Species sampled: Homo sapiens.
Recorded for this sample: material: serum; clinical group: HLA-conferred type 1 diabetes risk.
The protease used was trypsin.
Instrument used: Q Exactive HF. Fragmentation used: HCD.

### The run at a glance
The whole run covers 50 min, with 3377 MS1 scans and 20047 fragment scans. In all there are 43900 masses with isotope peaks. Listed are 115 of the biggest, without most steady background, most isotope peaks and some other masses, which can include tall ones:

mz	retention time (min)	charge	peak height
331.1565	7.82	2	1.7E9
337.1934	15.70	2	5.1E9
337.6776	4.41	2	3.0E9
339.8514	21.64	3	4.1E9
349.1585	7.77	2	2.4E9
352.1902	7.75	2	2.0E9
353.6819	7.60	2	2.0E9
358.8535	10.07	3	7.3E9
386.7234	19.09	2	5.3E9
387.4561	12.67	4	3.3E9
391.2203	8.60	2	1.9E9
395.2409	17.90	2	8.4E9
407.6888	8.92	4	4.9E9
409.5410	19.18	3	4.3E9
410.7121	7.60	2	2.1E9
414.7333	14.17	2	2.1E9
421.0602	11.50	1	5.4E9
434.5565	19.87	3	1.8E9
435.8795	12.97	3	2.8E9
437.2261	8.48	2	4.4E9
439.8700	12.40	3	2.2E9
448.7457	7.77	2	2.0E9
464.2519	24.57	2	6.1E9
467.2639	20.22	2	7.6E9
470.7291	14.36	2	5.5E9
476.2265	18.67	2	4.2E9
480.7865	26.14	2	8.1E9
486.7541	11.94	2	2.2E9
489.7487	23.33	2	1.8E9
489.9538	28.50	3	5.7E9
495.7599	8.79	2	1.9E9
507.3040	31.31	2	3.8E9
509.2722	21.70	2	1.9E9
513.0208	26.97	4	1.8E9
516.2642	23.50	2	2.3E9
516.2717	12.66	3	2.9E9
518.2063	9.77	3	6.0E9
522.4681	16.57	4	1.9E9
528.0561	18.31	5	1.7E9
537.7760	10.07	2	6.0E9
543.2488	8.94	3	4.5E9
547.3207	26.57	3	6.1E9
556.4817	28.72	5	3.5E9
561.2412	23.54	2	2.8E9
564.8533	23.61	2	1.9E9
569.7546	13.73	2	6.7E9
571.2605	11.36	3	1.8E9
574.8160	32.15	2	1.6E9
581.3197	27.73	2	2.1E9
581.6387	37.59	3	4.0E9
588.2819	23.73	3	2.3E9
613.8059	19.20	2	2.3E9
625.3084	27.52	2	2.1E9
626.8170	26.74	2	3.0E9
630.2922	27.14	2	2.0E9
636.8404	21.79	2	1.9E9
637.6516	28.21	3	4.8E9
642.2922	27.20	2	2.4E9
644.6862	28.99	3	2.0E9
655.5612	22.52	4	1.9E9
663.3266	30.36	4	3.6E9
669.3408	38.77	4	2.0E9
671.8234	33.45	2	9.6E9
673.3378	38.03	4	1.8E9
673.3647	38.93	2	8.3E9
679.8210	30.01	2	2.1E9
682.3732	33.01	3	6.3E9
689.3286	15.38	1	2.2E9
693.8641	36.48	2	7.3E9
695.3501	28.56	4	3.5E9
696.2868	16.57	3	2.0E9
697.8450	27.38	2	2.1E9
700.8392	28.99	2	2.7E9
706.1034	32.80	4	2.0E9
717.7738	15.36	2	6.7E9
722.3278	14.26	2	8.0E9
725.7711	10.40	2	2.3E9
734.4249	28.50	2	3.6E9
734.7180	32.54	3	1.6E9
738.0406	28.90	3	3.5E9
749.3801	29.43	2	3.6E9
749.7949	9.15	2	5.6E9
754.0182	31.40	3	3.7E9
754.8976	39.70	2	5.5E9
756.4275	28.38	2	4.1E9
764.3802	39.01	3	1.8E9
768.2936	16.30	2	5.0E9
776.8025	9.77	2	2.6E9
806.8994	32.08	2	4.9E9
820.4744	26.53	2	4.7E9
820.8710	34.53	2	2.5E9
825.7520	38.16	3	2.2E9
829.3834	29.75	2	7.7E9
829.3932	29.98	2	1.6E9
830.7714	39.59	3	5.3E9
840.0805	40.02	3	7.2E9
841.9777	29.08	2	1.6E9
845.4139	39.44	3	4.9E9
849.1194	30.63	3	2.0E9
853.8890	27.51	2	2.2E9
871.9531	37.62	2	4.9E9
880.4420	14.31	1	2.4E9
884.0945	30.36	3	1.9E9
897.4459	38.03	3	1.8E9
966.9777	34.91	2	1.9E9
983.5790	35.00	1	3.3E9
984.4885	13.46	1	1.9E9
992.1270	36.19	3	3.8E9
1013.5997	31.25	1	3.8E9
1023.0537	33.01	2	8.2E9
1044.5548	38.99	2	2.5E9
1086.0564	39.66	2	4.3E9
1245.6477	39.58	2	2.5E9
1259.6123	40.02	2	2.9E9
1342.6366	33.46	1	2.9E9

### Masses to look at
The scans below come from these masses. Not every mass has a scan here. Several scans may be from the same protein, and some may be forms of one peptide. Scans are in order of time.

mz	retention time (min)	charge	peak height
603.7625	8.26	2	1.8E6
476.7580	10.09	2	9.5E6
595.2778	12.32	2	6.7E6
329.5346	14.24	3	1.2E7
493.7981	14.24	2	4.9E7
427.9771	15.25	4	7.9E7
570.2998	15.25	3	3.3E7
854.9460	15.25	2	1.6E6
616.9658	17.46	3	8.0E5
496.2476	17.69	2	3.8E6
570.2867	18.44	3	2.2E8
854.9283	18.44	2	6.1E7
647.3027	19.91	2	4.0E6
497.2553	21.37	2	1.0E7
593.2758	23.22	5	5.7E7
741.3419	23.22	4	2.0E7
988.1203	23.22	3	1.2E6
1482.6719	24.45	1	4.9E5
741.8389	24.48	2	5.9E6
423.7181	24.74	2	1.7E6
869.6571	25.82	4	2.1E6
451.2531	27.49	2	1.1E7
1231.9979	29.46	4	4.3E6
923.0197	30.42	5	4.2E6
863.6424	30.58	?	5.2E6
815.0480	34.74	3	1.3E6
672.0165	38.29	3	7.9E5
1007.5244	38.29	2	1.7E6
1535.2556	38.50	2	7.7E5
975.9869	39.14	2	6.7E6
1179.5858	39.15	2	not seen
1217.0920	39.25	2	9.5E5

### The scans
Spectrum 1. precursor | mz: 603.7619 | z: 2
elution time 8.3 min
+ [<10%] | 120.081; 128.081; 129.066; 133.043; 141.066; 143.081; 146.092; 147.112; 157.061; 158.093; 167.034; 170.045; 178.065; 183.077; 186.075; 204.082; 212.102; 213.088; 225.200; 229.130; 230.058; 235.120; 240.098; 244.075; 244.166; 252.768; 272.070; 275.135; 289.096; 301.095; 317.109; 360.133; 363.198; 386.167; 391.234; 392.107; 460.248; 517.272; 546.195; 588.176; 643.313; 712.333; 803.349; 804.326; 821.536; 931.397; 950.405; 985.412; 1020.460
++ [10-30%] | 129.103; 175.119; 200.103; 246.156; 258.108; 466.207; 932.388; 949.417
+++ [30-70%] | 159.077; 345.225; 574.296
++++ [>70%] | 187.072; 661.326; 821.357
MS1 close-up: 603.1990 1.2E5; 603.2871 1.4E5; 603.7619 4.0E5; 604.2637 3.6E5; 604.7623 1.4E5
Candidates:
1) DAAQC(+57.02)SGGDVAR | almost certain, 99%
Peak labels: 821.357: y8, 661.326: y7, 187.072: b2, 159.077: a2, 345.225: y3, 574.296: y6, 932.388: y9-NH3, 258.108: b3, 200.103: internal AQ, 175.119: y1, 949.417: y9, 466.207: y9-H2O++, 246.156: y2, 804.326: y8-NH3, 1020.460: y10, 517.272: y5, 133.043: immonium C(cam), 317.109: internal SGGD, 803.349: y8-H2O, 386.167: b4, 240.098: b3-H2O, 143.081: internal AA, 460.248: y4, 643.313: y7-H2O, 289.096: internal QC(+57.02), 931.397: y9-H2O, 360.133: internal AQC(+57.02), 158.093: y1-NH3, 229.130: y2-NH3, 546.195: b5

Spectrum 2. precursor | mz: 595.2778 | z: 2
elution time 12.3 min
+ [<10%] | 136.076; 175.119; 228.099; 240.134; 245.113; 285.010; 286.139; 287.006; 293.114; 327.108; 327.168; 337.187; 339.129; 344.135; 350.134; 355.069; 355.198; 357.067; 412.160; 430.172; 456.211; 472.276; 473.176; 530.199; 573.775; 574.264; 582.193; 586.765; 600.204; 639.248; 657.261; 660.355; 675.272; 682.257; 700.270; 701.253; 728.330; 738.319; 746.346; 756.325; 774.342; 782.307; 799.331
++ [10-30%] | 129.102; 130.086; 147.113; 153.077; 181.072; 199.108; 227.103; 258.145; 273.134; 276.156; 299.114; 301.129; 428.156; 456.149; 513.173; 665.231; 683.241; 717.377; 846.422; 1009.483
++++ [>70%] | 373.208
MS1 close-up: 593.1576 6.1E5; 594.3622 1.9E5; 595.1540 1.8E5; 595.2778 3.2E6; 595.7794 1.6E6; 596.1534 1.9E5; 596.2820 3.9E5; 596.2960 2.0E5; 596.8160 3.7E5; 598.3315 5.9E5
Candidates:
1) (+43.01)-HYEGSTVPEK | highly likely, 90%
Peak labels: 373.208: y3, 153.077: a1, 227.103: internal PE, 181.072: b1, 147.113: y1, 199.108: internal PE-CO, 276.156: y2, 129.102: y1-H2O, 258.145: y2-H2O, 130.086: y1-NH3, 717.377: y7, 1009.483: y9, 846.422: y8, 355.198: y3-H2O, 344.135: b2, 136.076: immonium Y, 700.270: b6-H2O, 472.276: y4, 473.176: b3, 350.134: internal YEG, 586.765: p-NH3++, 530.199: b4, 660.355: y6, 799.331: b7-H2O, 293.114: internal YE

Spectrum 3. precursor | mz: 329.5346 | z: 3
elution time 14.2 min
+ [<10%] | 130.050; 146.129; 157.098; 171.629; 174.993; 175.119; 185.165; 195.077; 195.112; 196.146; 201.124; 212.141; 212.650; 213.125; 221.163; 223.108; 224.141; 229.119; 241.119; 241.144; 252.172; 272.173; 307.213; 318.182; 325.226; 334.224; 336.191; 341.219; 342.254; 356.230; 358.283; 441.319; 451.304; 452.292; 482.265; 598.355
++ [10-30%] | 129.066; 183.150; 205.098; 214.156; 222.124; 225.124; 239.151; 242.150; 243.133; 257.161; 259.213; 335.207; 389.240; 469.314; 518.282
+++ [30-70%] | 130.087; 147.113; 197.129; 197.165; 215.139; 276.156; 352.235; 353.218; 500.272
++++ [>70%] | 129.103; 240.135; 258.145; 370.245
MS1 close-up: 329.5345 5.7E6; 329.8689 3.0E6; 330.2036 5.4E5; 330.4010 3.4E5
Candidates:
1) KQLVEIEK | almost certain, 99%
Peak labels: 258.145: y2-H2O, 129.103: y1-H2O, 370.245: b3, 240.135: b2-NH3, 147.113: y1, 130.087: y1-NH3, 215.139: internal EI-CO, 276.156: y2, 500.272: y4-H2O, 352.235: b3-H2O, 353.218: b3-NH3, 389.240: y3, 239.151: b2-H2O, 257.161: b2, 242.150: internal QL, 518.282: y4, 469.314: b4, 243.133: internal EI, 225.124: internal EI-H2O, 214.156: internal QL-CO, 341.219: internal QLV, 441.319: a4, 229.119: internal VE, 598.355: b5, 451.304: b4-H2O, 201.124: internal VE-CO, 342.254: a3

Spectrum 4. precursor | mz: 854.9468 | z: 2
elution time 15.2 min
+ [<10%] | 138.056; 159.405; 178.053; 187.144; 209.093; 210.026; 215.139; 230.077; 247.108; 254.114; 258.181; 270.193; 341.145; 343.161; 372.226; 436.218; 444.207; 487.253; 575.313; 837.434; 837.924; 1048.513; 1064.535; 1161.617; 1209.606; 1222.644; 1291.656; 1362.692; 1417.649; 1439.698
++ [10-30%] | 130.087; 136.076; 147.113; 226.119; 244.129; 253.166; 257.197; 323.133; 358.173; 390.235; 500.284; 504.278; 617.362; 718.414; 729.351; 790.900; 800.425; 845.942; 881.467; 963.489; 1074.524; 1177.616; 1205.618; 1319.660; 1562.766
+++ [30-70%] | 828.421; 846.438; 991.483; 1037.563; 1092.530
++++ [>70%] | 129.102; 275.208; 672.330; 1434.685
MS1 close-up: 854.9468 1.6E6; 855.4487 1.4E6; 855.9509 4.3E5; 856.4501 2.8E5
Candidates:
1) LRTEGDGVYTLNDKK | almost certain, 99%
Peak labels: 1434.685: b13, 672.330: b6, 129.102: y1-H2O, 275.208: y2, 828.421: b8, 991.483: b9, 846.438: p-NH3++, 1092.530: b10, 1037.563: y9, 147.113: y1, 1319.660: b12, 1205.618: b11, 1177.616: a11, 504.278: y4, 845.942: p-H2O++, 800.425: a8, 244.129: internal DK, 253.166: b2-NH3, 390.235: y3, 1074.524: b10-H2O, 500.284: b4, 130.087: y1-NH3, 617.362: y5, 257.197: y2-H2O, 963.489: a9, 881.467: y7, 718.414: y6, 136.076: immonium Y, 358.173: internal NDK, 729.351: b7, 1064.535: a10, 270.193: b2, 1209.606: y11, 1439.698: y13, 1417.649: b13-NH3, 343.161: internal LND, 487.253: y4-NH3, 187.144: internal TL-CO, 444.207: internal TLND, 230.077: internal ND, 215.139: internal TL, 1291.656: a12, 258.181: y2-NH3, 372.226: y3-H2O

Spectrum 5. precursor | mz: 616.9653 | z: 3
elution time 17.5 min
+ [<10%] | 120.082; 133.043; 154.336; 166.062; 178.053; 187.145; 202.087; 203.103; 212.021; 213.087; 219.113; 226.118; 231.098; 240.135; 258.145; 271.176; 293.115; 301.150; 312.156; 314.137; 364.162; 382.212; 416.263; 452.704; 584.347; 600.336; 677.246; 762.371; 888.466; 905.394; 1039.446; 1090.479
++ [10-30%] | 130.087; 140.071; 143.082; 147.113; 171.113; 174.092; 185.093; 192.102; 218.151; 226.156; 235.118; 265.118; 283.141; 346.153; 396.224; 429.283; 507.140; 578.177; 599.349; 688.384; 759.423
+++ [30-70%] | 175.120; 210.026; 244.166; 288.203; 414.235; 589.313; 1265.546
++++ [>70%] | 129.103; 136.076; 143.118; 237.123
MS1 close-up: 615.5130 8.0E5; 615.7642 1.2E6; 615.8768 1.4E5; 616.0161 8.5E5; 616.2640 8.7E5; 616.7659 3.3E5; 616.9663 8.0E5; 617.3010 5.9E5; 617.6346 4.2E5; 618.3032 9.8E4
Candidates:
1) AVGDKLPEC(+47.98)EAVC(+57.02)GKPK | highly likely, 90%
Peak labels: 143.118: a2, 129.103: y1-H2O, 244.166: y2, 589.313: y5, 414.235: internal GDKL, 1265.546: y11, 130.087: y1-NH3, 507.140: internal PEC(+47.98)E, 147.113: y1, 759.423: y7, 171.113: b2, 346.153: internal C(+57.02)GK, 429.283: y4, 688.384: y6, 578.177: internal PEC(+47.98)EA, 226.156: y2-H2O, 584.347: b6, 1039.446: y9, 888.466: y8, 301.150: internal GDK, 133.043: immonium C(cam), 1090.479: b10, 677.246: internal PEC(+47.98)EAV

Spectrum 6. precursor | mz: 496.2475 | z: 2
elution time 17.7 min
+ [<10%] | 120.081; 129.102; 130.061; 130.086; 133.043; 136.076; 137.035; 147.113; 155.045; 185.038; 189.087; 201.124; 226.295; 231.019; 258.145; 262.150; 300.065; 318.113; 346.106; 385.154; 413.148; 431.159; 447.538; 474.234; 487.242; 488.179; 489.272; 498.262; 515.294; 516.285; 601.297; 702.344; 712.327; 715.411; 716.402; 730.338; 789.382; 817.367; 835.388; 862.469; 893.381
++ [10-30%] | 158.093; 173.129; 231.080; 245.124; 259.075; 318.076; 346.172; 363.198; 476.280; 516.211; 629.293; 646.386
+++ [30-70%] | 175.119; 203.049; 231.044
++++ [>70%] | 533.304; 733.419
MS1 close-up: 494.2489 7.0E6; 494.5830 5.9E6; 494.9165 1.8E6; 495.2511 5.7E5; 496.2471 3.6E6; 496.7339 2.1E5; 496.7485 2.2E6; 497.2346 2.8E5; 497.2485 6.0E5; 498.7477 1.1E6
Candidates:
1) M(+15.99)E(-18.01)SLGITSR | highly likely, 90%
Peak labels: 533.304: y5, 733.419: y7, 175.119: y1, 231.080: a2, 646.386: y6, 363.198: y3, 629.293: b6, 259.075: b2, 158.093: y1-NH3, 516.211: b5, 245.124: y2-NH3, 173.129: internal SL-CO, 476.280: y4, 346.172: y3-NH3, 730.338: b7, 601.297: a6, 262.150: y2, 487.242: p-H2O++, 817.367: b8, 346.106: b3, 258.145: internal SLG, 712.327: b7-H2O, 201.124: internal SL, 715.411: y7-H2O, 515.294: y5-H2O, 789.382: a8, 318.113: a3, 702.344: a7, 716.402: y7-NH3, 189.087: internal TS

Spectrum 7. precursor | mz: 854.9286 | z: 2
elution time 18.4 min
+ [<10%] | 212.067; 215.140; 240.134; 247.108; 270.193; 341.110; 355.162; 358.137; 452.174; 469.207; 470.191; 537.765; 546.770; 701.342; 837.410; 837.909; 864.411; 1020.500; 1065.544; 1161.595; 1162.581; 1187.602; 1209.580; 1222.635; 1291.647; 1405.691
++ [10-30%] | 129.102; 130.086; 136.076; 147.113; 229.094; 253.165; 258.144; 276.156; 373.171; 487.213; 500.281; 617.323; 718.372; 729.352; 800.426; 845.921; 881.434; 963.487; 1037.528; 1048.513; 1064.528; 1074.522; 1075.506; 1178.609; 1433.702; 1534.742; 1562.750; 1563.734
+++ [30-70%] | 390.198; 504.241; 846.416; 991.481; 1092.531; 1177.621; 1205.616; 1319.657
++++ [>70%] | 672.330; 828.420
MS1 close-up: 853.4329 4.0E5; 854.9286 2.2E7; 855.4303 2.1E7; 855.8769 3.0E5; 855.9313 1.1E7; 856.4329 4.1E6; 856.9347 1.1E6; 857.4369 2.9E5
Candidates:
1) LRTEGDGVYTLNNEK | almost certain, 99%
Peak labels: 672.330: b6, 828.420: b8, 991.481: b9, 1319.657: b12, 1205.616: b11, 1092.531: b10, 390.198: y3, 504.241: y4, 1177.621: a11, 846.416: p-NH3++, 258.144: y2-H2O, 147.113: y1, 1037.528: y9, 800.426: a8, 963.487: y8-NH3, 487.213: y4-NH3, 1074.522: b10-H2O, 373.171: y3-NH3, 129.102: y1-H2O, 718.372: y6, 276.156: y2, 253.165: b2-NH3, 881.434: y7, 500.281: b4, 1433.702: b13, 136.076: immonium Y, 617.323: y5, 1562.750: b14, 130.086: y1-NH3, 729.352: b7, 1534.742: a14, 229.094: internal NN, 1075.506: b10-NH3, 845.921: p-H2O++, 270.193: b2, 701.342: y6-NH3, 1209.580: y11, 358.137: internal NNE, 546.770: b10++, 1187.602: b11-H2O, 537.765: b10-H2O++, 864.411: y7-NH3, 1020.500: y9-NH3, 215.140: internal TL

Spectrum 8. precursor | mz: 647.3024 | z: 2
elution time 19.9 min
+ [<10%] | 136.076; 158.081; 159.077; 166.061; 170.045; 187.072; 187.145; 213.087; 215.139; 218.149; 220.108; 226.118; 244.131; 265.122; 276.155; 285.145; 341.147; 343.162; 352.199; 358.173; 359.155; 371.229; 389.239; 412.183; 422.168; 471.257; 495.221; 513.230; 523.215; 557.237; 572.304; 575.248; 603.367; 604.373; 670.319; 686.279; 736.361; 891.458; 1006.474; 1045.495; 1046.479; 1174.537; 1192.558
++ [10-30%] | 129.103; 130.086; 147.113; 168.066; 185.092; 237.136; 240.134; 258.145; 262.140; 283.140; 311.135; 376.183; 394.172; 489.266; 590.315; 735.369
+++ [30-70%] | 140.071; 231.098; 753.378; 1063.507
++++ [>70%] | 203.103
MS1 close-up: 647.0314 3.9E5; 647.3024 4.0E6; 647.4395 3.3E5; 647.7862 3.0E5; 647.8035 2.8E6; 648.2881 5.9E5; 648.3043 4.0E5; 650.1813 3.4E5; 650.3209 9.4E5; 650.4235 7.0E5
Candidates: no reliable match

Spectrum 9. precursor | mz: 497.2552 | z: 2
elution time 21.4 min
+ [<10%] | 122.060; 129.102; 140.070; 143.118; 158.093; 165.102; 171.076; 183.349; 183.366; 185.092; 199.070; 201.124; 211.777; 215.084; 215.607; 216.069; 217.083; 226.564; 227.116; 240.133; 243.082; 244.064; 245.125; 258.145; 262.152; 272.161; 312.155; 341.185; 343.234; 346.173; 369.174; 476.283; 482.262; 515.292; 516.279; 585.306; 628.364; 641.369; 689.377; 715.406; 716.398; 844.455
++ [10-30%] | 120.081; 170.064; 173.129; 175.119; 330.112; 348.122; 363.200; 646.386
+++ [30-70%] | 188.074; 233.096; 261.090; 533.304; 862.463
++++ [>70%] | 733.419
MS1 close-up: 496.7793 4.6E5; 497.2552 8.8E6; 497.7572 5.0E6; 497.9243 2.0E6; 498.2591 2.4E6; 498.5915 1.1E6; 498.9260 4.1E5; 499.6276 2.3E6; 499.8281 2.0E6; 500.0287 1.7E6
Compared with scan 6, the neutral mass is about 2.02 Da heavier. The peaks in common include that scan's y1, y2, y3, y4, y5, y6 and y7. Shifted by that mass: that scan's b2 to 261.090, b3 to 348.122.
Candidates:
1) MESLGITSR | almost certain, 99%
Peak labels: 733.419: y7, 533.304: y5, 233.096: a2, 261.090: b2, 862.463: y8, 646.386: y6, 330.112: b3-H2O, 363.200: y3, 175.119: y1, 348.122: b3, 173.129: internal SL-CO, 476.283: y4, 844.455: y8-H2O, 346.173: y3-NH3, 258.145: internal SLG, 715.406: y7-H2O, 158.093: y1-NH3, 262.152: y2, 201.124: internal SL, 199.070: internal ES-H2O, 245.125: y2-NH3, 516.279: y5-NH3, 716.398: y7-NH3, 515.292: y5-H2O, 217.083: internal ES, 272.161: internal GIT, 243.082: b2-H2O, 240.133: internal SLG-H2O

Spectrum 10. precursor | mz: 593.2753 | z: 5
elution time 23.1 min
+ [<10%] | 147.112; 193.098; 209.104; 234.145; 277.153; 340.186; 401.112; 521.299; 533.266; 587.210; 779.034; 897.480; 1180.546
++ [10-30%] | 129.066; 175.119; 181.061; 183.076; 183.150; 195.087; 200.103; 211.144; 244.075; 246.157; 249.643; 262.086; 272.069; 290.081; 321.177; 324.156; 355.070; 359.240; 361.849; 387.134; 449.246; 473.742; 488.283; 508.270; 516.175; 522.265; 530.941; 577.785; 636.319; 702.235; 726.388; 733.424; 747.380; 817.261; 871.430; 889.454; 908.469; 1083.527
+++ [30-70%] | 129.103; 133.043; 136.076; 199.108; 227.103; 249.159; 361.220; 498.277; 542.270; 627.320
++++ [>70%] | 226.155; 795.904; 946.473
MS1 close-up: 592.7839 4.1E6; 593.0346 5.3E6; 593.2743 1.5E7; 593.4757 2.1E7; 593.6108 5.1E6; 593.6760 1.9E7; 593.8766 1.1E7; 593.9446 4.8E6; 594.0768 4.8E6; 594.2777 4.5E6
Candidates:
1) LPEC(+57.02)EADDGC(+57.02)PKPPEIAHGYVEHSVR | almost certain, 99%
Peak labels: 795.904: y14++, 946.473: y8, 226.155: internal PK, 542.270: y9++, 361.220: y3, 136.076: immonium Y, 498.277: y4, 133.043: immonium C(cam), 227.103: internal PE, 199.108: internal PE-CO, 627.320: y5, 871.430: y7-H2O, 290.081: internal EC(+57.02), 530.941: y14+++, 726.388: y6, 889.454: y7, 175.119: y1, 747.380: y13++, 272.069: internal EC(+57.02)-H2O, 1083.527: y9, 516.175: internal PEC(+57.02)E, 361.849: y9+++, 183.150: a2, 324.156: internal PPE, 262.086: internal EC(+57.02)-CO, 249.643: y4++, 473.742: y8++, 702.235: internal PEC(+57.02)EAD, 387.134: internal PEC(+57.02), 195.087: internal HG, 908.469: y16++, 577.785: y10++, 211.144: b2, 340.186: b3, 587.210: internal PEC(+57.02)EA, 209.104: internal AH, 533.266: y9-H2O++

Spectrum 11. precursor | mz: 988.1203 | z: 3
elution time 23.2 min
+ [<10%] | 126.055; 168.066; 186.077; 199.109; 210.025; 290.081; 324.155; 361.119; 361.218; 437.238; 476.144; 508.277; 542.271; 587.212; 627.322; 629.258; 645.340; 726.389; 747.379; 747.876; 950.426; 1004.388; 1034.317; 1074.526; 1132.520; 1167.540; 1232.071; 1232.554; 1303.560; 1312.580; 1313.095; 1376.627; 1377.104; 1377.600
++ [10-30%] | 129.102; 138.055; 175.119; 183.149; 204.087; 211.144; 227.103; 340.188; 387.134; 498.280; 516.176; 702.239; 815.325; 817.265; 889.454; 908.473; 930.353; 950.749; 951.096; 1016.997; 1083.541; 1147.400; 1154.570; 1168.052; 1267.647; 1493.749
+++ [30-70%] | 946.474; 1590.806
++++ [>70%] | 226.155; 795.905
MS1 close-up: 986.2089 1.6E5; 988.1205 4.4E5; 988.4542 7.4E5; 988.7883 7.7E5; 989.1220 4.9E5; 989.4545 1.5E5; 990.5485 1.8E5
The same neutral mass as scan 10, at another charge and at about the same time. The peaks in common include scan 10's y6, y7, y8, y9, y9++, y13++, y14++ and y16++.
Candidates:
1) LPEC(+57.02)EADDGC(+57.02)PKPPEIAHGYVEHSVR | almost certain, 99%
Peak labels: 795.905: y14++, 226.155: internal PK, 1590.806: y14, 946.474: y8, 1083.541: y9, 227.103: internal PE, 498.280: y4, 1154.570: y10, 387.134: internal PEC(+57.02), 1493.749: y13, 1168.052: y21++ isotope, 183.149: a2, 702.239: internal PEC(+57.02)EAD, 175.119: y1, 516.176: internal PEC(+57.02)E, 211.144: b2, 889.454: y7, 908.473: y16++, 340.188: b3, 815.325: b7, 1267.647: y11, 930.353: b8, 1147.400: b10, 1016.997: y18++, 290.081: internal EC(+57.02), 1167.540: y21++, 542.271: y9++, 629.258: b5, 1074.526: y19++, 324.155: internal PPE, 747.876: y13++ isotope, 747.379: y13++, 587.212: internal PEC(+57.02)EA, 950.426: y25+++, 508.277: internal PPEIA, 1232.071: y22++, 726.389: y6, 361.119: internal C(+57.02)EA, 199.109: internal PE-CO, 645.340: internal PPEIAH, 361.218: y3, 1376.627: y24++, 437.238: internal PPEI, 627.322: y5, 476.144: internal C(+57.02)EAD, 1303.560: y23-NH3++

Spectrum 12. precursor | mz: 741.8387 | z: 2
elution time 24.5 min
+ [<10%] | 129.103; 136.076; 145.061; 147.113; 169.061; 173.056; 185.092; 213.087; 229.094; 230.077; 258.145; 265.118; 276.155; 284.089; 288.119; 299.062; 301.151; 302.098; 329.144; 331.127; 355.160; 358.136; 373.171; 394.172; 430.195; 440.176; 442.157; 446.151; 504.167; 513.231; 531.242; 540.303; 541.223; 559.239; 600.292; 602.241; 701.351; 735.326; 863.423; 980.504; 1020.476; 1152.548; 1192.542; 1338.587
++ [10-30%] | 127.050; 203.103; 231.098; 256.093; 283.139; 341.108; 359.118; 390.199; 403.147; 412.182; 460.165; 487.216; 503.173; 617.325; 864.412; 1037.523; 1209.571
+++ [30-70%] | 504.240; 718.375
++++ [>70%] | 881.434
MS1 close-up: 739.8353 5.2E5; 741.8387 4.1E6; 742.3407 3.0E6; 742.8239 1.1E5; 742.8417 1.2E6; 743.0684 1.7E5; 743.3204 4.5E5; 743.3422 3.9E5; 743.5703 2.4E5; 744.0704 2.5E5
Against scan 7, the neutral mass is about 226.18 Da lighter. Shared peaks include that scan's y2, y3, y4, y5, y6, y7, y9 and y11. Shifted by that mass: that scan's b6 to 446.151 (b4 here), b7 to 503.173 (b5 here), b8 to 602.241 (b6 here).
Candidates:
1) (+43.01)-TEGDGVYTLNNEK | highly likely, 90%
Peak labels: 881.434: y7, 718.375: y6, 504.240: y4, 617.325: y5, 256.093: b2-H2O, 1037.523: y9, 503.173: b5, 390.199: y3, 359.118: internal EGDG, 1209.571: y11, 487.216: y4-NH3, 864.412: y7-NH3, 284.089: internal EGD-H2O, 147.113: y1, 276.155: y2, 863.423: y7-H2O, 145.061: b1, 129.103: y1-H2O, 302.098: internal EGD, 230.077: internal GDG, 980.504: y8, 258.145: y2-H2O, 136.076: immonium Y, 331.127: b3, 265.118: internal YT, 1152.548: y10, 373.171: y3-NH3, 602.241: b6, 229.094: internal NN, 1192.542: y11-NH3, 358.136: internal NNE, 173.056: internal GD, 446.151: b4, 329.144: internal GDGV, 701.351: y6-NH3, 600.292: y5-NH3

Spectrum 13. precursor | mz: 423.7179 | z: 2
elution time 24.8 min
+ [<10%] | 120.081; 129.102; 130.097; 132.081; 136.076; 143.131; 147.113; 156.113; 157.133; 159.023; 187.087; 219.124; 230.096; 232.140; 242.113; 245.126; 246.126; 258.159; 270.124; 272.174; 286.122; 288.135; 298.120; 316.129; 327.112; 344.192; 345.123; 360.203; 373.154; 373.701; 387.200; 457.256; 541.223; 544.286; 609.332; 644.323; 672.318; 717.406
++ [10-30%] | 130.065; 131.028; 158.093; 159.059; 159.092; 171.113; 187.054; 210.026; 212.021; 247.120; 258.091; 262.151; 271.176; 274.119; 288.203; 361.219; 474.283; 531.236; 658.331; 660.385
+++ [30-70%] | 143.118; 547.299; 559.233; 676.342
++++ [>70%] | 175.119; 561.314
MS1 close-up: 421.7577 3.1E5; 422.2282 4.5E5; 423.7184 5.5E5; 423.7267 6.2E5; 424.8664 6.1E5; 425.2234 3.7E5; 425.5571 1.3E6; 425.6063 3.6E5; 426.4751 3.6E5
Candidates: unassigned

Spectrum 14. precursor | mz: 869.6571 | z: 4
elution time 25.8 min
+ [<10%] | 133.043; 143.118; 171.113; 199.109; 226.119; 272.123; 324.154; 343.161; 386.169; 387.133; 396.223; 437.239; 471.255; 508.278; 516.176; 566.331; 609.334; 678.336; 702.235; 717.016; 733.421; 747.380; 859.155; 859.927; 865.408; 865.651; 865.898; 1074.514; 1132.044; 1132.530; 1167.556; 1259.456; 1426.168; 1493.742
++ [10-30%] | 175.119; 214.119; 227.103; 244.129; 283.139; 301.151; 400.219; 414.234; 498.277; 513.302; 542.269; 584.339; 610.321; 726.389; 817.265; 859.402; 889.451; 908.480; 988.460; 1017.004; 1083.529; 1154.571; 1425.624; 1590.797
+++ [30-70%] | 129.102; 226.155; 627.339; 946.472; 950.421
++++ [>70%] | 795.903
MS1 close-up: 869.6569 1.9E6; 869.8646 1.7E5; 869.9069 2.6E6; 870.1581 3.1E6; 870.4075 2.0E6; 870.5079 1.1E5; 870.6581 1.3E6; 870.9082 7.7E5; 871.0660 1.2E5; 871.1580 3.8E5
Candidates:
1) (+43.01)-AVGDKLPEC(+57.02)EADDGC(+57.02)PKPPEIAHGYVEHSVR | about even, 45%
Peak labels: 795.903: y14++, 946.472: y8, 226.155: internal PK, 627.339: b6, 950.421: b26+++, 1083.529: y9, 542.269: y9++, 889.451: y7, 1590.797: y14, 908.480: y16++, 498.277: y4, 400.219: internal VGDK, 726.389: y6, 610.321: b6-NH3, 175.119: y1, 414.234: internal GDKL, 214.119: b2, 1017.004: y18++, 244.129: internal DK, 1154.571: y10, 301.151: internal GDK, 227.103: internal PE, 678.336: y18+++, 1074.514: y19++, 272.123: internal VGD, 747.380: y13++, 609.334: b6-H2O, 702.235: internal PEC(+57.02)EAD, 387.133: internal PEC(+57.02), 865.898: p-NH3++++ 2nd isotope, 199.109: internal PE-CO, 133.043: immonium C(cam), 516.176: internal PEC(+57.02)E, 865.651: p-NH3++++ isotope, 1132.044: y20++, 324.154: internal PPE, 1493.742: y13, 1167.556: y21++, 508.278: internal PPEIA, 437.239: internal PPEI, 386.169: b4, 865.408: p-NH3++++

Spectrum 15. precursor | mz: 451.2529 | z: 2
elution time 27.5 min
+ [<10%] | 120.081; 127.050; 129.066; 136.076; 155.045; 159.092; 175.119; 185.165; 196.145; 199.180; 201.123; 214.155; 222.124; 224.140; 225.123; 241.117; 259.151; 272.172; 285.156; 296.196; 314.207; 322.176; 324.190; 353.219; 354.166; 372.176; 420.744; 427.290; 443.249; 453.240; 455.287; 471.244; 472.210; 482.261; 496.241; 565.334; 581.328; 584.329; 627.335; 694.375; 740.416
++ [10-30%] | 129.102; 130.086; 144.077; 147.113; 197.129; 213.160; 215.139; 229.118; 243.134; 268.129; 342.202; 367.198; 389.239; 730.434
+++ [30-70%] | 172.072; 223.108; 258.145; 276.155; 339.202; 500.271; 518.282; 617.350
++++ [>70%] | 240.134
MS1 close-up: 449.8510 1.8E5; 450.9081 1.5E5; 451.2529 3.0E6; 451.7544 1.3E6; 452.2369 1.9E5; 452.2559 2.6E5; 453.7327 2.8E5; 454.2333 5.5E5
Against scan 3, this peptide measures about 85.09 Da lighter. Recurring here: that scan's y1, y2, y3 and y4. Shifted by that mass: scan 3's b2 to 172.072 (b1 here), b3 to 285.156 (b2 here).
Candidates:
1) (+43.01)-QLVEIEK | more likely than not, 80%
Peak labels: 518.282: y4, 172.072: b1, 258.145: y2-H2O, 276.155: y2, 617.350: y5, 500.271: y4-H2O, 147.113: y1, 342.202: internal LVE, 389.239: y3, 730.434: y6, 144.077: a1, 129.102: y1-H2O, 215.139: internal EI-CO, 229.118: internal VE, 268.129: b2-NH3, 213.160: internal LV, 130.086: y1-NH3, 243.134: internal EI, 367.198: b3-NH3, 185.165: internal LV-CO, 285.156: b2, 225.123: internal EI-H2O, 201.123: internal VE-CO, 471.244: internal VEIE, 455.287: internal LVEI, 372.176: internal EIE, 324.190: internal LVE-H2O, 496.241: b4-NH3, 354.166: internal EIE-H2O

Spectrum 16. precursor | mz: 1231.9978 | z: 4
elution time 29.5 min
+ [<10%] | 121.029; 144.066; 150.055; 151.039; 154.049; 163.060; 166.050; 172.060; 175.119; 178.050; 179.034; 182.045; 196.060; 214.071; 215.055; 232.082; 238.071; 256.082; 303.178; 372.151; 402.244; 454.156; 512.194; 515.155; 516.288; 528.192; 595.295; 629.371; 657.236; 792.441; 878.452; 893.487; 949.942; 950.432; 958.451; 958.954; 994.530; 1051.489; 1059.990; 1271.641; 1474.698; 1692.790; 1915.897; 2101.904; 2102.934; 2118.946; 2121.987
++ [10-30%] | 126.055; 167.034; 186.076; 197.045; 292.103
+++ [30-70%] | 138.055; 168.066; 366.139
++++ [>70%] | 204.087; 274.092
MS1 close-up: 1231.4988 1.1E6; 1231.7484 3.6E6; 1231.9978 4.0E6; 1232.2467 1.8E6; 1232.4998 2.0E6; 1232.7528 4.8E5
Candidates:
1) QDQC(+57.02)IYN(+3007.06)TTYLNVQR at M+2 | highly likely, 90%
Peak labels: 204.087: oxonium HexNAc, 274.092: oxonium NeuAc-H2O, 138.055: oxonium HexNAc fragment, 366.139: oxonium HexHexNAc, 168.066: oxonium HexNAc-2H2O, 292.103: oxonium NeuAc, 186.076: oxonium HexNAc-H2O, 657.236: oxonium HexHexNAcNeuAc, 528.192: oxonium Hex2HexNAc, 516.288: y4, 144.066: oxonium HexNAc fragment, 629.371: y5, 792.441: y6, 994.530: y8, 893.487: y7, 1059.990: Y1++, 303.178: y2, 958.954: Y0++ isotope, 512.194: oxonium HexHexNAcFuc, 1915.897: Y0, 175.119: y1, 1271.641: y10, 958.451: Y0++, 515.155: b4-NH3, 372.151: b3, 402.244: y3

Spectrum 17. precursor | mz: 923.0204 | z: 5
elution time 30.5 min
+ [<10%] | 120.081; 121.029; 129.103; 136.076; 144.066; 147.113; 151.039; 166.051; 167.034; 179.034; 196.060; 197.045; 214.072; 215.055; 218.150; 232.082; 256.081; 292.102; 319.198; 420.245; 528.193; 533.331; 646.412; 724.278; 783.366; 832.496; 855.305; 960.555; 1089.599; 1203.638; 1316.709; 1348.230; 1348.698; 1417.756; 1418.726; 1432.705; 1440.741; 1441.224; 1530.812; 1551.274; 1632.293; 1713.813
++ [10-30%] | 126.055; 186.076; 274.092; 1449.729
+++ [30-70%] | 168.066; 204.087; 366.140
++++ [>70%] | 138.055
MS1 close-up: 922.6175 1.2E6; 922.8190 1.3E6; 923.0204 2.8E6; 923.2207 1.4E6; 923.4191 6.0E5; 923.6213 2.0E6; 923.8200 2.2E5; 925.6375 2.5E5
Candidates:
1) M(+15.99)VSHHN(+1913.68)LTTGATLINEQWLLTTAK at M+2 | highly likely, 90%
Peak labels: 138.055: oxonium HexNAc fragment, 204.087: oxonium HexNAc, 168.066: oxonium HexNAc-2H2O, 366.140: oxonium HexHexNAc, 274.092: oxonium NeuAc-H2O, 186.076: oxonium HexNAc-H2O, 1449.729: Y1++, 1203.638: y10, 292.102: oxonium NeuAc, 144.066: oxonium HexNAc fragment, 420.245: y4, 832.496: y7, 533.331: y5, 646.412: y6, 1316.709: y11, 960.555: y8, 1089.599: y9, 319.198: y3, 147.113: y1, 528.193: oxonium Hex2HexNAc, 218.150: y2, 1551.274: Y2++, 1632.293: Y3++, 129.103: y1-H2O

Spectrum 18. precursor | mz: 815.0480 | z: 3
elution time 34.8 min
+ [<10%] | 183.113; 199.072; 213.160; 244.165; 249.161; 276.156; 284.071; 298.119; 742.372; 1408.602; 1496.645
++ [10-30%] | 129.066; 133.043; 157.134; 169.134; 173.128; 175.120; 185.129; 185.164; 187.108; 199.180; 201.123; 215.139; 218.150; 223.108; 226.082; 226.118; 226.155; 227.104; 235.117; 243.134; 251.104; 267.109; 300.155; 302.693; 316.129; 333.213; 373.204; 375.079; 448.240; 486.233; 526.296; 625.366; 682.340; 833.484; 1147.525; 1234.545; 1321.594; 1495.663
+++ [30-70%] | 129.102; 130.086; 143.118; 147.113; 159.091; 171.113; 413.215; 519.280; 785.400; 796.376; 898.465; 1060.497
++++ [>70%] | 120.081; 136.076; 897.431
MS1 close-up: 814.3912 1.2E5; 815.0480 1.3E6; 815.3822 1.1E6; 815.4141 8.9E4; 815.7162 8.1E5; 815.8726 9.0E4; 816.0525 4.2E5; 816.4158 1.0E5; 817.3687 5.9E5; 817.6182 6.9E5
Candidates:
1) GLEWVSYISSSSSYTNYADSVK | almost certain, 99%
Peak labels: 136.076: immonium Y, 897.431: y8, 143.118: a2, 129.102: y1-H2O, 171.113: b2, 159.091: immonium W, 147.113: y1, 519.280: y5, 1060.497: y9, 796.376: y7, 130.086: y1-NH3, 1147.525: y10, 251.104: internal SY, 682.340: y6, 223.108: internal SY-CO, 300.155: b3, 1495.663: y14, 333.213: y3, 201.123: internal IS, 187.108: internal VS, 1234.545: y11, 448.240: y4, 486.233: b4, 243.134: internal LE, 215.139: internal LE-CO, 1321.594: y12, 173.128: internal IS-CO, 316.129: internal EW, 183.113: internal IS-H2O, 1408.602: y13, 298.119: internal EW-H2O

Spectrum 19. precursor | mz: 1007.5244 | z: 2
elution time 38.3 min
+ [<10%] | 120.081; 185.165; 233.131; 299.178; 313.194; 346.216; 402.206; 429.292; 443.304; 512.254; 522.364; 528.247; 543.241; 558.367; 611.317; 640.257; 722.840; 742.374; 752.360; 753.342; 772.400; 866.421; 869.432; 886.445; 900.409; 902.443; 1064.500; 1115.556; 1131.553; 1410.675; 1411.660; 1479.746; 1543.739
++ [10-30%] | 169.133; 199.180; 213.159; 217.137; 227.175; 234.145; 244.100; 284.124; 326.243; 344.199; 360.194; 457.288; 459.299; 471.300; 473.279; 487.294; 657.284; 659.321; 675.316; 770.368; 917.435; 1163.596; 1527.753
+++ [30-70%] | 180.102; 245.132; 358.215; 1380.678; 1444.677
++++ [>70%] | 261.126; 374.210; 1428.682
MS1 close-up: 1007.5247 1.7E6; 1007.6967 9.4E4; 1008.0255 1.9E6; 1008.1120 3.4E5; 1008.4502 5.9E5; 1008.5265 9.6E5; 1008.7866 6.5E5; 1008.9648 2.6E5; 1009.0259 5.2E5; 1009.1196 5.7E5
Candidates:
1) LM(+15.99)IIVPTDTQNIFFMSK | almost certain, 99%
Peak labels: 261.126: b2, 374.210: b3, 1428.682: y12, 487.294: b4, 473.279: internal M(+15.99)IIV, 326.243: internal IIV, 459.299: a4, 1527.753: y13, 657.284: internal PTDTQN, 659.321: y5, 234.145: y2, 1115.556: y9, 543.241: internal PTDTQ, 886.445: y7, 772.400: y6, 522.364: b5-CH4SO, 346.216: a3, 1411.660: y12-NH3, 233.131: a2, 120.081: immonium F, 1410.675: y12-H2O, 512.254: y4

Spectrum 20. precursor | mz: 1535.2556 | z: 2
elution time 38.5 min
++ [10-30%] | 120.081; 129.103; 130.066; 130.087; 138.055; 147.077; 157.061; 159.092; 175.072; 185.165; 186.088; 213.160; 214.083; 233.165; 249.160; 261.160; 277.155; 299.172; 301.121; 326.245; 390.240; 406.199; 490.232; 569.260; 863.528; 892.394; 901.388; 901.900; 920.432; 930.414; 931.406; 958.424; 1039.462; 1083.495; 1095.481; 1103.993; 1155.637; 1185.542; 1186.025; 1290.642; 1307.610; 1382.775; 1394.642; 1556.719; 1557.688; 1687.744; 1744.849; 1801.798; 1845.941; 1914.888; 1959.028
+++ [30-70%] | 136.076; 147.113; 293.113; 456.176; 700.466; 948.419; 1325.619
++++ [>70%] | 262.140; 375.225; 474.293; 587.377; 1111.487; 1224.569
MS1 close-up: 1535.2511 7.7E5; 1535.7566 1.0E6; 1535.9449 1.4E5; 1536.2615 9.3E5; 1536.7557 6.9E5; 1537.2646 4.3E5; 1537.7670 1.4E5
Candidates:
1) FINDYGTHYITSGSMGGIYEYILVIDK | almost certain, 99%
Peak labels: 375.225: y3, 587.377: y5, 1111.487: b9, 262.140: y2, 1224.569: b10, 474.293: y4, 948.419: b8, 136.076: immonium Y, 293.113: internal YE, 147.113: y1, 700.466: y6, 456.176: internal YEY, 1325.619: b11, 1083.495: a9, 920.432: a8, 863.528: y7, 1845.941: y17, 930.414: b8-H2O, 901.388: b17++, 1103.993: b20++, 120.081: immonium F, 130.087: y1-NH3, 1155.637: y9, 213.160: internal LV, 185.165: internal LV-CO, 233.165: a2, 129.103: y1-H2O, 1914.888: b18, 490.232: b4, 1307.610: b11-H2O, 1382.775: y12, 1556.719: b14, 1801.798: b17, 277.155: internal YI, 261.160: b2, 1687.744: b15, 1290.642: y23++, 249.160: internal YI-CO, 1039.462: b19++, 892.394: b17-H2O++, 406.199: internal IYE, 1959.028: y18, 390.240: internal YIL, 569.260: internal IYEY, 931.406: b8-NH3, 326.245: internal ILV, 1095.481: b20-NH3++, 1185.542: b21++, 1394.642: b12-H2O

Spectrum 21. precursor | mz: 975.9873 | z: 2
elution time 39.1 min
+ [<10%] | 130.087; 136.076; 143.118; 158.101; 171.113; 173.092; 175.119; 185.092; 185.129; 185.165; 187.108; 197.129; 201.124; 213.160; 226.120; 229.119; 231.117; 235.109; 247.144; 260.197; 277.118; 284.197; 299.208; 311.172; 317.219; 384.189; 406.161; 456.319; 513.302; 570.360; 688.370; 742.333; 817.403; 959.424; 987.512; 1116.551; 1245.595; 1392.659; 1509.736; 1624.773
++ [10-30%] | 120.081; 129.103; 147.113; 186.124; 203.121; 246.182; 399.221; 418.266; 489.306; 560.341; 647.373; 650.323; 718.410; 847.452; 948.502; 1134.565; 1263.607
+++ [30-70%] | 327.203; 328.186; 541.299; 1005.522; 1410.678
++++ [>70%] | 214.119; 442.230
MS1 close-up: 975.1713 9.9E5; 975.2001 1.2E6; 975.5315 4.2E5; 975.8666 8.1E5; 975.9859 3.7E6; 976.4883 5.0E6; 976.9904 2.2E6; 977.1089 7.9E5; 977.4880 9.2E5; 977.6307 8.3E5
Candidates:
1) (+43.01)-AVLDVFEEGTEASAATAVK | highly likely, 90%
Peak labels: 442.230: b4, 214.119: b2, 328.186: internal VLD, 541.299: b5, 1005.522: y11, 327.203: b3, 1410.678: y14, 1134.565: y12, 718.410: y8, 1263.607: y13, 418.266: y4, 647.373: y7, 147.113: y1, 129.103: y1-H2O, 120.081: immonium F, 489.306: y5, 847.452: y9, 948.502: y10, 186.124: a2, 246.182: y2, 560.341: y6, 317.219: y3, 688.370: b6, 130.087: y1-NH3, 229.119: internal LD, 277.118: internal FE, 1245.595: y13-H2O, 1116.551: y12-H2O, 1392.659: y14-H2O, 987.512: y11-H2O, 1509.736: y15, 171.113: internal AV, 299.208: a3, 1624.773: y16, 143.118: internal AV-CO, 213.160: internal VL, 173.092: internal AT, 201.124: internal LD-CO, 406.161: internal FEE, 513.302: a5, 817.403: b7, 185.165: internal VL-CO, 247.144: internal VF

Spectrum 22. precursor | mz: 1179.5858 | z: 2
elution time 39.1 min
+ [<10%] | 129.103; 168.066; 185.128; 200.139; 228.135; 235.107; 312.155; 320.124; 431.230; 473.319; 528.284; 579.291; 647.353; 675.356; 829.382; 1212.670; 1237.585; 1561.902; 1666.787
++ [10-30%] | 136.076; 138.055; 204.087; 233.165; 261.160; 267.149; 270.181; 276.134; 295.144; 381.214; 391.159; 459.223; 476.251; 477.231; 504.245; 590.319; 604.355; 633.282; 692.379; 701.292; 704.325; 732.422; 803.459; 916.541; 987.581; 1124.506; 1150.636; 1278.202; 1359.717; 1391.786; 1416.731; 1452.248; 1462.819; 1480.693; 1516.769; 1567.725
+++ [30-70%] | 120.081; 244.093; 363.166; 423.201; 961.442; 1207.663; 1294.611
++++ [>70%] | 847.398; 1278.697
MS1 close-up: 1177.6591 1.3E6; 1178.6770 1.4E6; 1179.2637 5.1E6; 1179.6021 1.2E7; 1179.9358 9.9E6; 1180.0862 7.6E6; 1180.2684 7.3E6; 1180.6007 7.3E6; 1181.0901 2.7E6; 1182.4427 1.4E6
Candidates:
1) FFQVGLVSWGLYNPC(+57.02)LGSADK | almost certain, 99%
Peak labels: 847.398: y8, 120.081: immonium F, 423.201: b3, 1294.611: y12, 961.442: y9, 1567.725: y14, 477.231: y5, 267.149: a2, 1124.506: y10, 295.144: b2, 590.319: y6, 1480.693: y13, 692.379: b6, 270.181: internal VGL, 136.076: immonium Y, 459.223: y5-H2O, 1666.787: y15, 579.291: b5, 1237.585: y11, 829.382: y8-H2O, 129.103: y1-H2O, 675.356: b6-NH3

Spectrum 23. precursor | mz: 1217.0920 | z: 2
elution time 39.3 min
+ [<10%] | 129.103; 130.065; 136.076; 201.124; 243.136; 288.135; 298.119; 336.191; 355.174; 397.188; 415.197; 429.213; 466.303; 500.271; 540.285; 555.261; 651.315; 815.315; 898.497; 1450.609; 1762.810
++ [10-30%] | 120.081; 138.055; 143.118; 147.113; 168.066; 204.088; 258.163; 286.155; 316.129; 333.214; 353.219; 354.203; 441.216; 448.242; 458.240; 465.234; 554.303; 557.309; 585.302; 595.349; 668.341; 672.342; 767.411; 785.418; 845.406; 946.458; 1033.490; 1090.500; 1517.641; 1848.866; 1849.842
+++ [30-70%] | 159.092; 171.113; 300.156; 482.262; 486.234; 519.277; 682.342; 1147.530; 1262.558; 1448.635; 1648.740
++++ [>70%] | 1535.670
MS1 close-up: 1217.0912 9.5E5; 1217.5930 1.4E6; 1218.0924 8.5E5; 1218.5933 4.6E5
Candidates:
1) GLEWVSLISWDGGSTYYADSVK | highly likely, 90%
Peak labels: 1535.670: y14, 1147.530: y11, 159.092: immonium W, 1262.558: y12, 682.342: y6, 300.156: b3, 171.113: b2, 1448.635: y13, 1648.740: y15, 519.277: y5, 486.234: b4, 316.129: internal EW, 845.406: y7, 585.302: b5, 143.118: a2, 1848.866: y17, 767.411: b7-H2O, 333.214: y3, 448.242: y4, 147.113: y1, 672.342: b6, 258.163: internal WV-CO, 458.240: a4, 785.418: b7, 557.309: a5, 1033.490: y9, 946.458: y8, 1517.641: y14-H2O, 286.155: internal WV, 1090.500: y10, 136.076: immonium Y, 298.119: internal EW-H2O, 201.124: internal SL, 129.103: y1-H2O, 898.497: b8, 243.136: internal LE, 288.135: internal EW-CO, 429.213: internal LEW, 415.197: internal EWV, 397.188: internal EWV-H2O

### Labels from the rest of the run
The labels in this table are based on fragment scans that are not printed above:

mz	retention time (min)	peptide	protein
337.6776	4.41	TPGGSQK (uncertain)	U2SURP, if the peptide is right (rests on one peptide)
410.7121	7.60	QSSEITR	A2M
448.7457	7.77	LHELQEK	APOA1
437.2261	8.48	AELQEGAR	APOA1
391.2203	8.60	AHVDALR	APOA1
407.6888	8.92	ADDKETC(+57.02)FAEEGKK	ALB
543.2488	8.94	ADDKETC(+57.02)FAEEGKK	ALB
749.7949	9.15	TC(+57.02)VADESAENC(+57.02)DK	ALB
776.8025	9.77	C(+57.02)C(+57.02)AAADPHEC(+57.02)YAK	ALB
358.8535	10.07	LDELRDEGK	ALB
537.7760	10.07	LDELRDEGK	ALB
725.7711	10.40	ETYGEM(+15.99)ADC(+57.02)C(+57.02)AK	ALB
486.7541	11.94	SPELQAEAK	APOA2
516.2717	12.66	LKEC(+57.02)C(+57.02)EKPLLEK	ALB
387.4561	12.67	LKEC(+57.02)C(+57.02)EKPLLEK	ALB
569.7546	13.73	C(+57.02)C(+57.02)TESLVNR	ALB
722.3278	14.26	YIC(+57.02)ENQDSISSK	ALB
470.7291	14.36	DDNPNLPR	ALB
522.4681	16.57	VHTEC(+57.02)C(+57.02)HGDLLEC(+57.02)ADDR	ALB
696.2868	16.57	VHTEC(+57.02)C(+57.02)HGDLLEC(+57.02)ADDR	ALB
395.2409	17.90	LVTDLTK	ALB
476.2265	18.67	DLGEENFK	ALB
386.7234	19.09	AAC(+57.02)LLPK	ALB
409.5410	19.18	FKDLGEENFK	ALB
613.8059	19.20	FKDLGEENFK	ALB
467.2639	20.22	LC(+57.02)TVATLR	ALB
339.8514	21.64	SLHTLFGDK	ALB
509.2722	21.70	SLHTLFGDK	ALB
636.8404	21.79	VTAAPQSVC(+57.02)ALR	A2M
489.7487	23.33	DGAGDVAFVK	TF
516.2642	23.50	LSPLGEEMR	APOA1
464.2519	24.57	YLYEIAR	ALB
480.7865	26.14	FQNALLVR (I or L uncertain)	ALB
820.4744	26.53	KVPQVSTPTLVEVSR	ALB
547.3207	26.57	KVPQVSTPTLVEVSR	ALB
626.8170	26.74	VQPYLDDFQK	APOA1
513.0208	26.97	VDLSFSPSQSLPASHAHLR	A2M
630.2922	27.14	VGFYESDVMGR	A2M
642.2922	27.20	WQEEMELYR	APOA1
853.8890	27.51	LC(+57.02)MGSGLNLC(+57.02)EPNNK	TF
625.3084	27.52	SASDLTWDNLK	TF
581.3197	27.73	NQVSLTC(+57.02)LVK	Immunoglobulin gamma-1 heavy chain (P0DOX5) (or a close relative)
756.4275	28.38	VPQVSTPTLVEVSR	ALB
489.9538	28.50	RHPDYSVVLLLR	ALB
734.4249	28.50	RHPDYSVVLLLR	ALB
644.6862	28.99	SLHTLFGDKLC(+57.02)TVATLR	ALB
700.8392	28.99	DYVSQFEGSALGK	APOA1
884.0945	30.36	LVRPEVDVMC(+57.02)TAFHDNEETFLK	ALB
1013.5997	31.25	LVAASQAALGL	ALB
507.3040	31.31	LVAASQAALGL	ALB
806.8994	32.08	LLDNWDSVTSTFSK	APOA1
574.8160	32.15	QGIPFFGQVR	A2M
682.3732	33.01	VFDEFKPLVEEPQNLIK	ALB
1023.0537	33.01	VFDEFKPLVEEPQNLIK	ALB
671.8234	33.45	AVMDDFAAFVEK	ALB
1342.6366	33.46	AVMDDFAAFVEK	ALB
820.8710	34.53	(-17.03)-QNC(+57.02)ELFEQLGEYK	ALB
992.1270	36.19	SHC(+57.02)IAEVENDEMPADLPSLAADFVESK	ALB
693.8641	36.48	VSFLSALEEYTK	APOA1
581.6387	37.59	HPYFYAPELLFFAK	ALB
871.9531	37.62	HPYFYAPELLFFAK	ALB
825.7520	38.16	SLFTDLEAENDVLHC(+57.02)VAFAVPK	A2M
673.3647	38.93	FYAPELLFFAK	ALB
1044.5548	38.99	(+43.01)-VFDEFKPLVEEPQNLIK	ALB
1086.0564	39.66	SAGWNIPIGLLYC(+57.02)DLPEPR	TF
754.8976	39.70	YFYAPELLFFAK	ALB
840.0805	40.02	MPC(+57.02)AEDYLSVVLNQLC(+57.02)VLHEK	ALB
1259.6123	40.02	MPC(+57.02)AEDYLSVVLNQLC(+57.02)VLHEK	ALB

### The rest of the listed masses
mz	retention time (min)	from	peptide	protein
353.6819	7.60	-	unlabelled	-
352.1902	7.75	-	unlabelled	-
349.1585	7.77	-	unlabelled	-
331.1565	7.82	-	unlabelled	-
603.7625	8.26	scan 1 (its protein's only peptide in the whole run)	DAAQC(+57.02)SGGDVAR	GP5 (rests on one peptide)
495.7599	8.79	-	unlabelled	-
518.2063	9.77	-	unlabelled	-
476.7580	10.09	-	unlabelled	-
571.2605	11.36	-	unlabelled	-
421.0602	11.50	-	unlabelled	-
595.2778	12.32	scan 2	(+43.01)-HYEGSTVPEK	HP
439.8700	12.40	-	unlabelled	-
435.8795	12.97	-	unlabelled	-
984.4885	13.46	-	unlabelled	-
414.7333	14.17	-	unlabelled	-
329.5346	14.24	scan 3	KQLVEIEK	HP (or a close relative)
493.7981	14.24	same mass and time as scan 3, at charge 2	KQLVEIEK	HP (or a close relative)
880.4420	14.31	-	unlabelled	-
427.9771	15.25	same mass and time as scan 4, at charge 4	LRTEGDGVYTLNDKK	HP (or a close relative)
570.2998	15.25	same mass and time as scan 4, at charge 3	LRTEGDGVYTLNDKK	HP (or a close relative)
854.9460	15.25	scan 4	LRTEGDGVYTLNDKK	HP (or a close relative)
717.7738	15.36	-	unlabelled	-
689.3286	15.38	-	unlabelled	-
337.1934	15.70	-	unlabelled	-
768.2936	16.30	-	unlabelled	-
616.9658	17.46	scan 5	AVGDKLPEC(+47.98)EAVC(+57.02)GKPK	HP (or a close relative)
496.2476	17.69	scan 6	M(+15.99)E(-18.01)SLGITSR	C8A
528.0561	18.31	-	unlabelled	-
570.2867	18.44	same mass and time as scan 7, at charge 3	LRTEGDGVYTLNNEK	HP
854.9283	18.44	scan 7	LRTEGDGVYTLNNEK	HP
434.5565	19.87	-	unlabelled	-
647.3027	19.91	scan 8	unlabelled	-
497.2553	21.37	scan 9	MESLGITSR	C8A
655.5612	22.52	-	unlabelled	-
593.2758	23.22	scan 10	LPEC(+57.02)EADDGC(+57.02)PKPPEIAHGYVEHSVR	HP
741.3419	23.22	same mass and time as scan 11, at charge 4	LPEC(+57.02)EADDGC(+57.02)PKPPEIAHGYVEHSVR	HP
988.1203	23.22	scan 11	LPEC(+57.02)EADDGC(+57.02)PKPPEIAHGYVEHSVR	HP
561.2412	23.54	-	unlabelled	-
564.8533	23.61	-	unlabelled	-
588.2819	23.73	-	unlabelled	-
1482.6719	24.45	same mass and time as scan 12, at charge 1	(+43.01)-TEGDGVYTLNNEK	HP
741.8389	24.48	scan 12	(+43.01)-TEGDGVYTLNNEK	HP
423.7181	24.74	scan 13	unlabelled	-
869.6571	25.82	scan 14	(+43.01)-AVGDKLPEC(+57.02)EADDGC(+57.02)PKPPEIAHGYVEHSVR (only a guess)	HP, if the peptide is right
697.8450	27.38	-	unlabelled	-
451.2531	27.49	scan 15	(+43.01)-QLVEIEK (uncertain)	HP (or a close relative), if the peptide is right
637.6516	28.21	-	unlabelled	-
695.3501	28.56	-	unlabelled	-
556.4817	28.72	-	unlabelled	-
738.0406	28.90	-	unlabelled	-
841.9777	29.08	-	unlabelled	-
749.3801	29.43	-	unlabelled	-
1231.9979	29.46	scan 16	QDQC(+57.02)IYN(+3007.06)TTYLNVQR at M+2	ORM1
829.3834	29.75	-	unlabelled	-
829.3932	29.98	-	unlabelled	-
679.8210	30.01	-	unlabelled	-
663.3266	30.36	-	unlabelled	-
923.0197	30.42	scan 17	M(+15.99)VSHHN(+1913.68)LTTGATLINEQWLLTTAK at M+2	HP (or a close relative)
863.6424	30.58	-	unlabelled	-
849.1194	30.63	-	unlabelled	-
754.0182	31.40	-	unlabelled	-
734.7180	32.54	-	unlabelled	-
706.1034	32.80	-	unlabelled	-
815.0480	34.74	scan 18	GLEWVSYISSSSSYTNYADSVK	IGHV3-11
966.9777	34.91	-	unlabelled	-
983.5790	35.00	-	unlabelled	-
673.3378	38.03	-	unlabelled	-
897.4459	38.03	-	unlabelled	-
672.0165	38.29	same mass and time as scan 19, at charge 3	LM(+15.99)IIVPTDTQNIFFMSK	SERPINA3
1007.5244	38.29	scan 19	LM(+15.99)IIVPTDTQNIFFMSK	SERPINA3
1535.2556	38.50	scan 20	FINDYGTHYITSGSMGGIYEYILVIDK	C8A
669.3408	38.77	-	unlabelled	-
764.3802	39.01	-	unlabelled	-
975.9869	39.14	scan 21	(+43.01)-AVLDVFEEGTEASAATAVK	SERPINA3
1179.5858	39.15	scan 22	FFQVGLVSWGLYNPC(+57.02)LGSADK	C2
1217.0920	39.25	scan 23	GLEWVSLISWDGGSTYYADSVK	IGHV3-43D (or a close relative)
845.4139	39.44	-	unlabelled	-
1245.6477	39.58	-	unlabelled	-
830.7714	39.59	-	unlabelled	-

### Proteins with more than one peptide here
- Scans 2, 3, 4, 5, 7, 10, 11, 12 and 17: 8 peptides of Haptoglobin (HP, P00738). These scans cover residues 58-72, 83-108, 117-131, 137-153, 179-202, 228-235 and 312-321 of its 406 residues. 4 of the peptides could also come from a close relative. Scans 14 and 15 may belong here too.
- Scans 6, 9 and 20: 2 peptides of Complement component C8 alpha chain (C8A, P07357). These scans cover residues 333-359 and 362-370 of its 584 residues.
- Scans 19 and 21: 2 peptides of Alpha-1-antichymotrypsin (SERPINA3, P01011). These scans cover residues 361-379 and 400-416 of its 423 residues.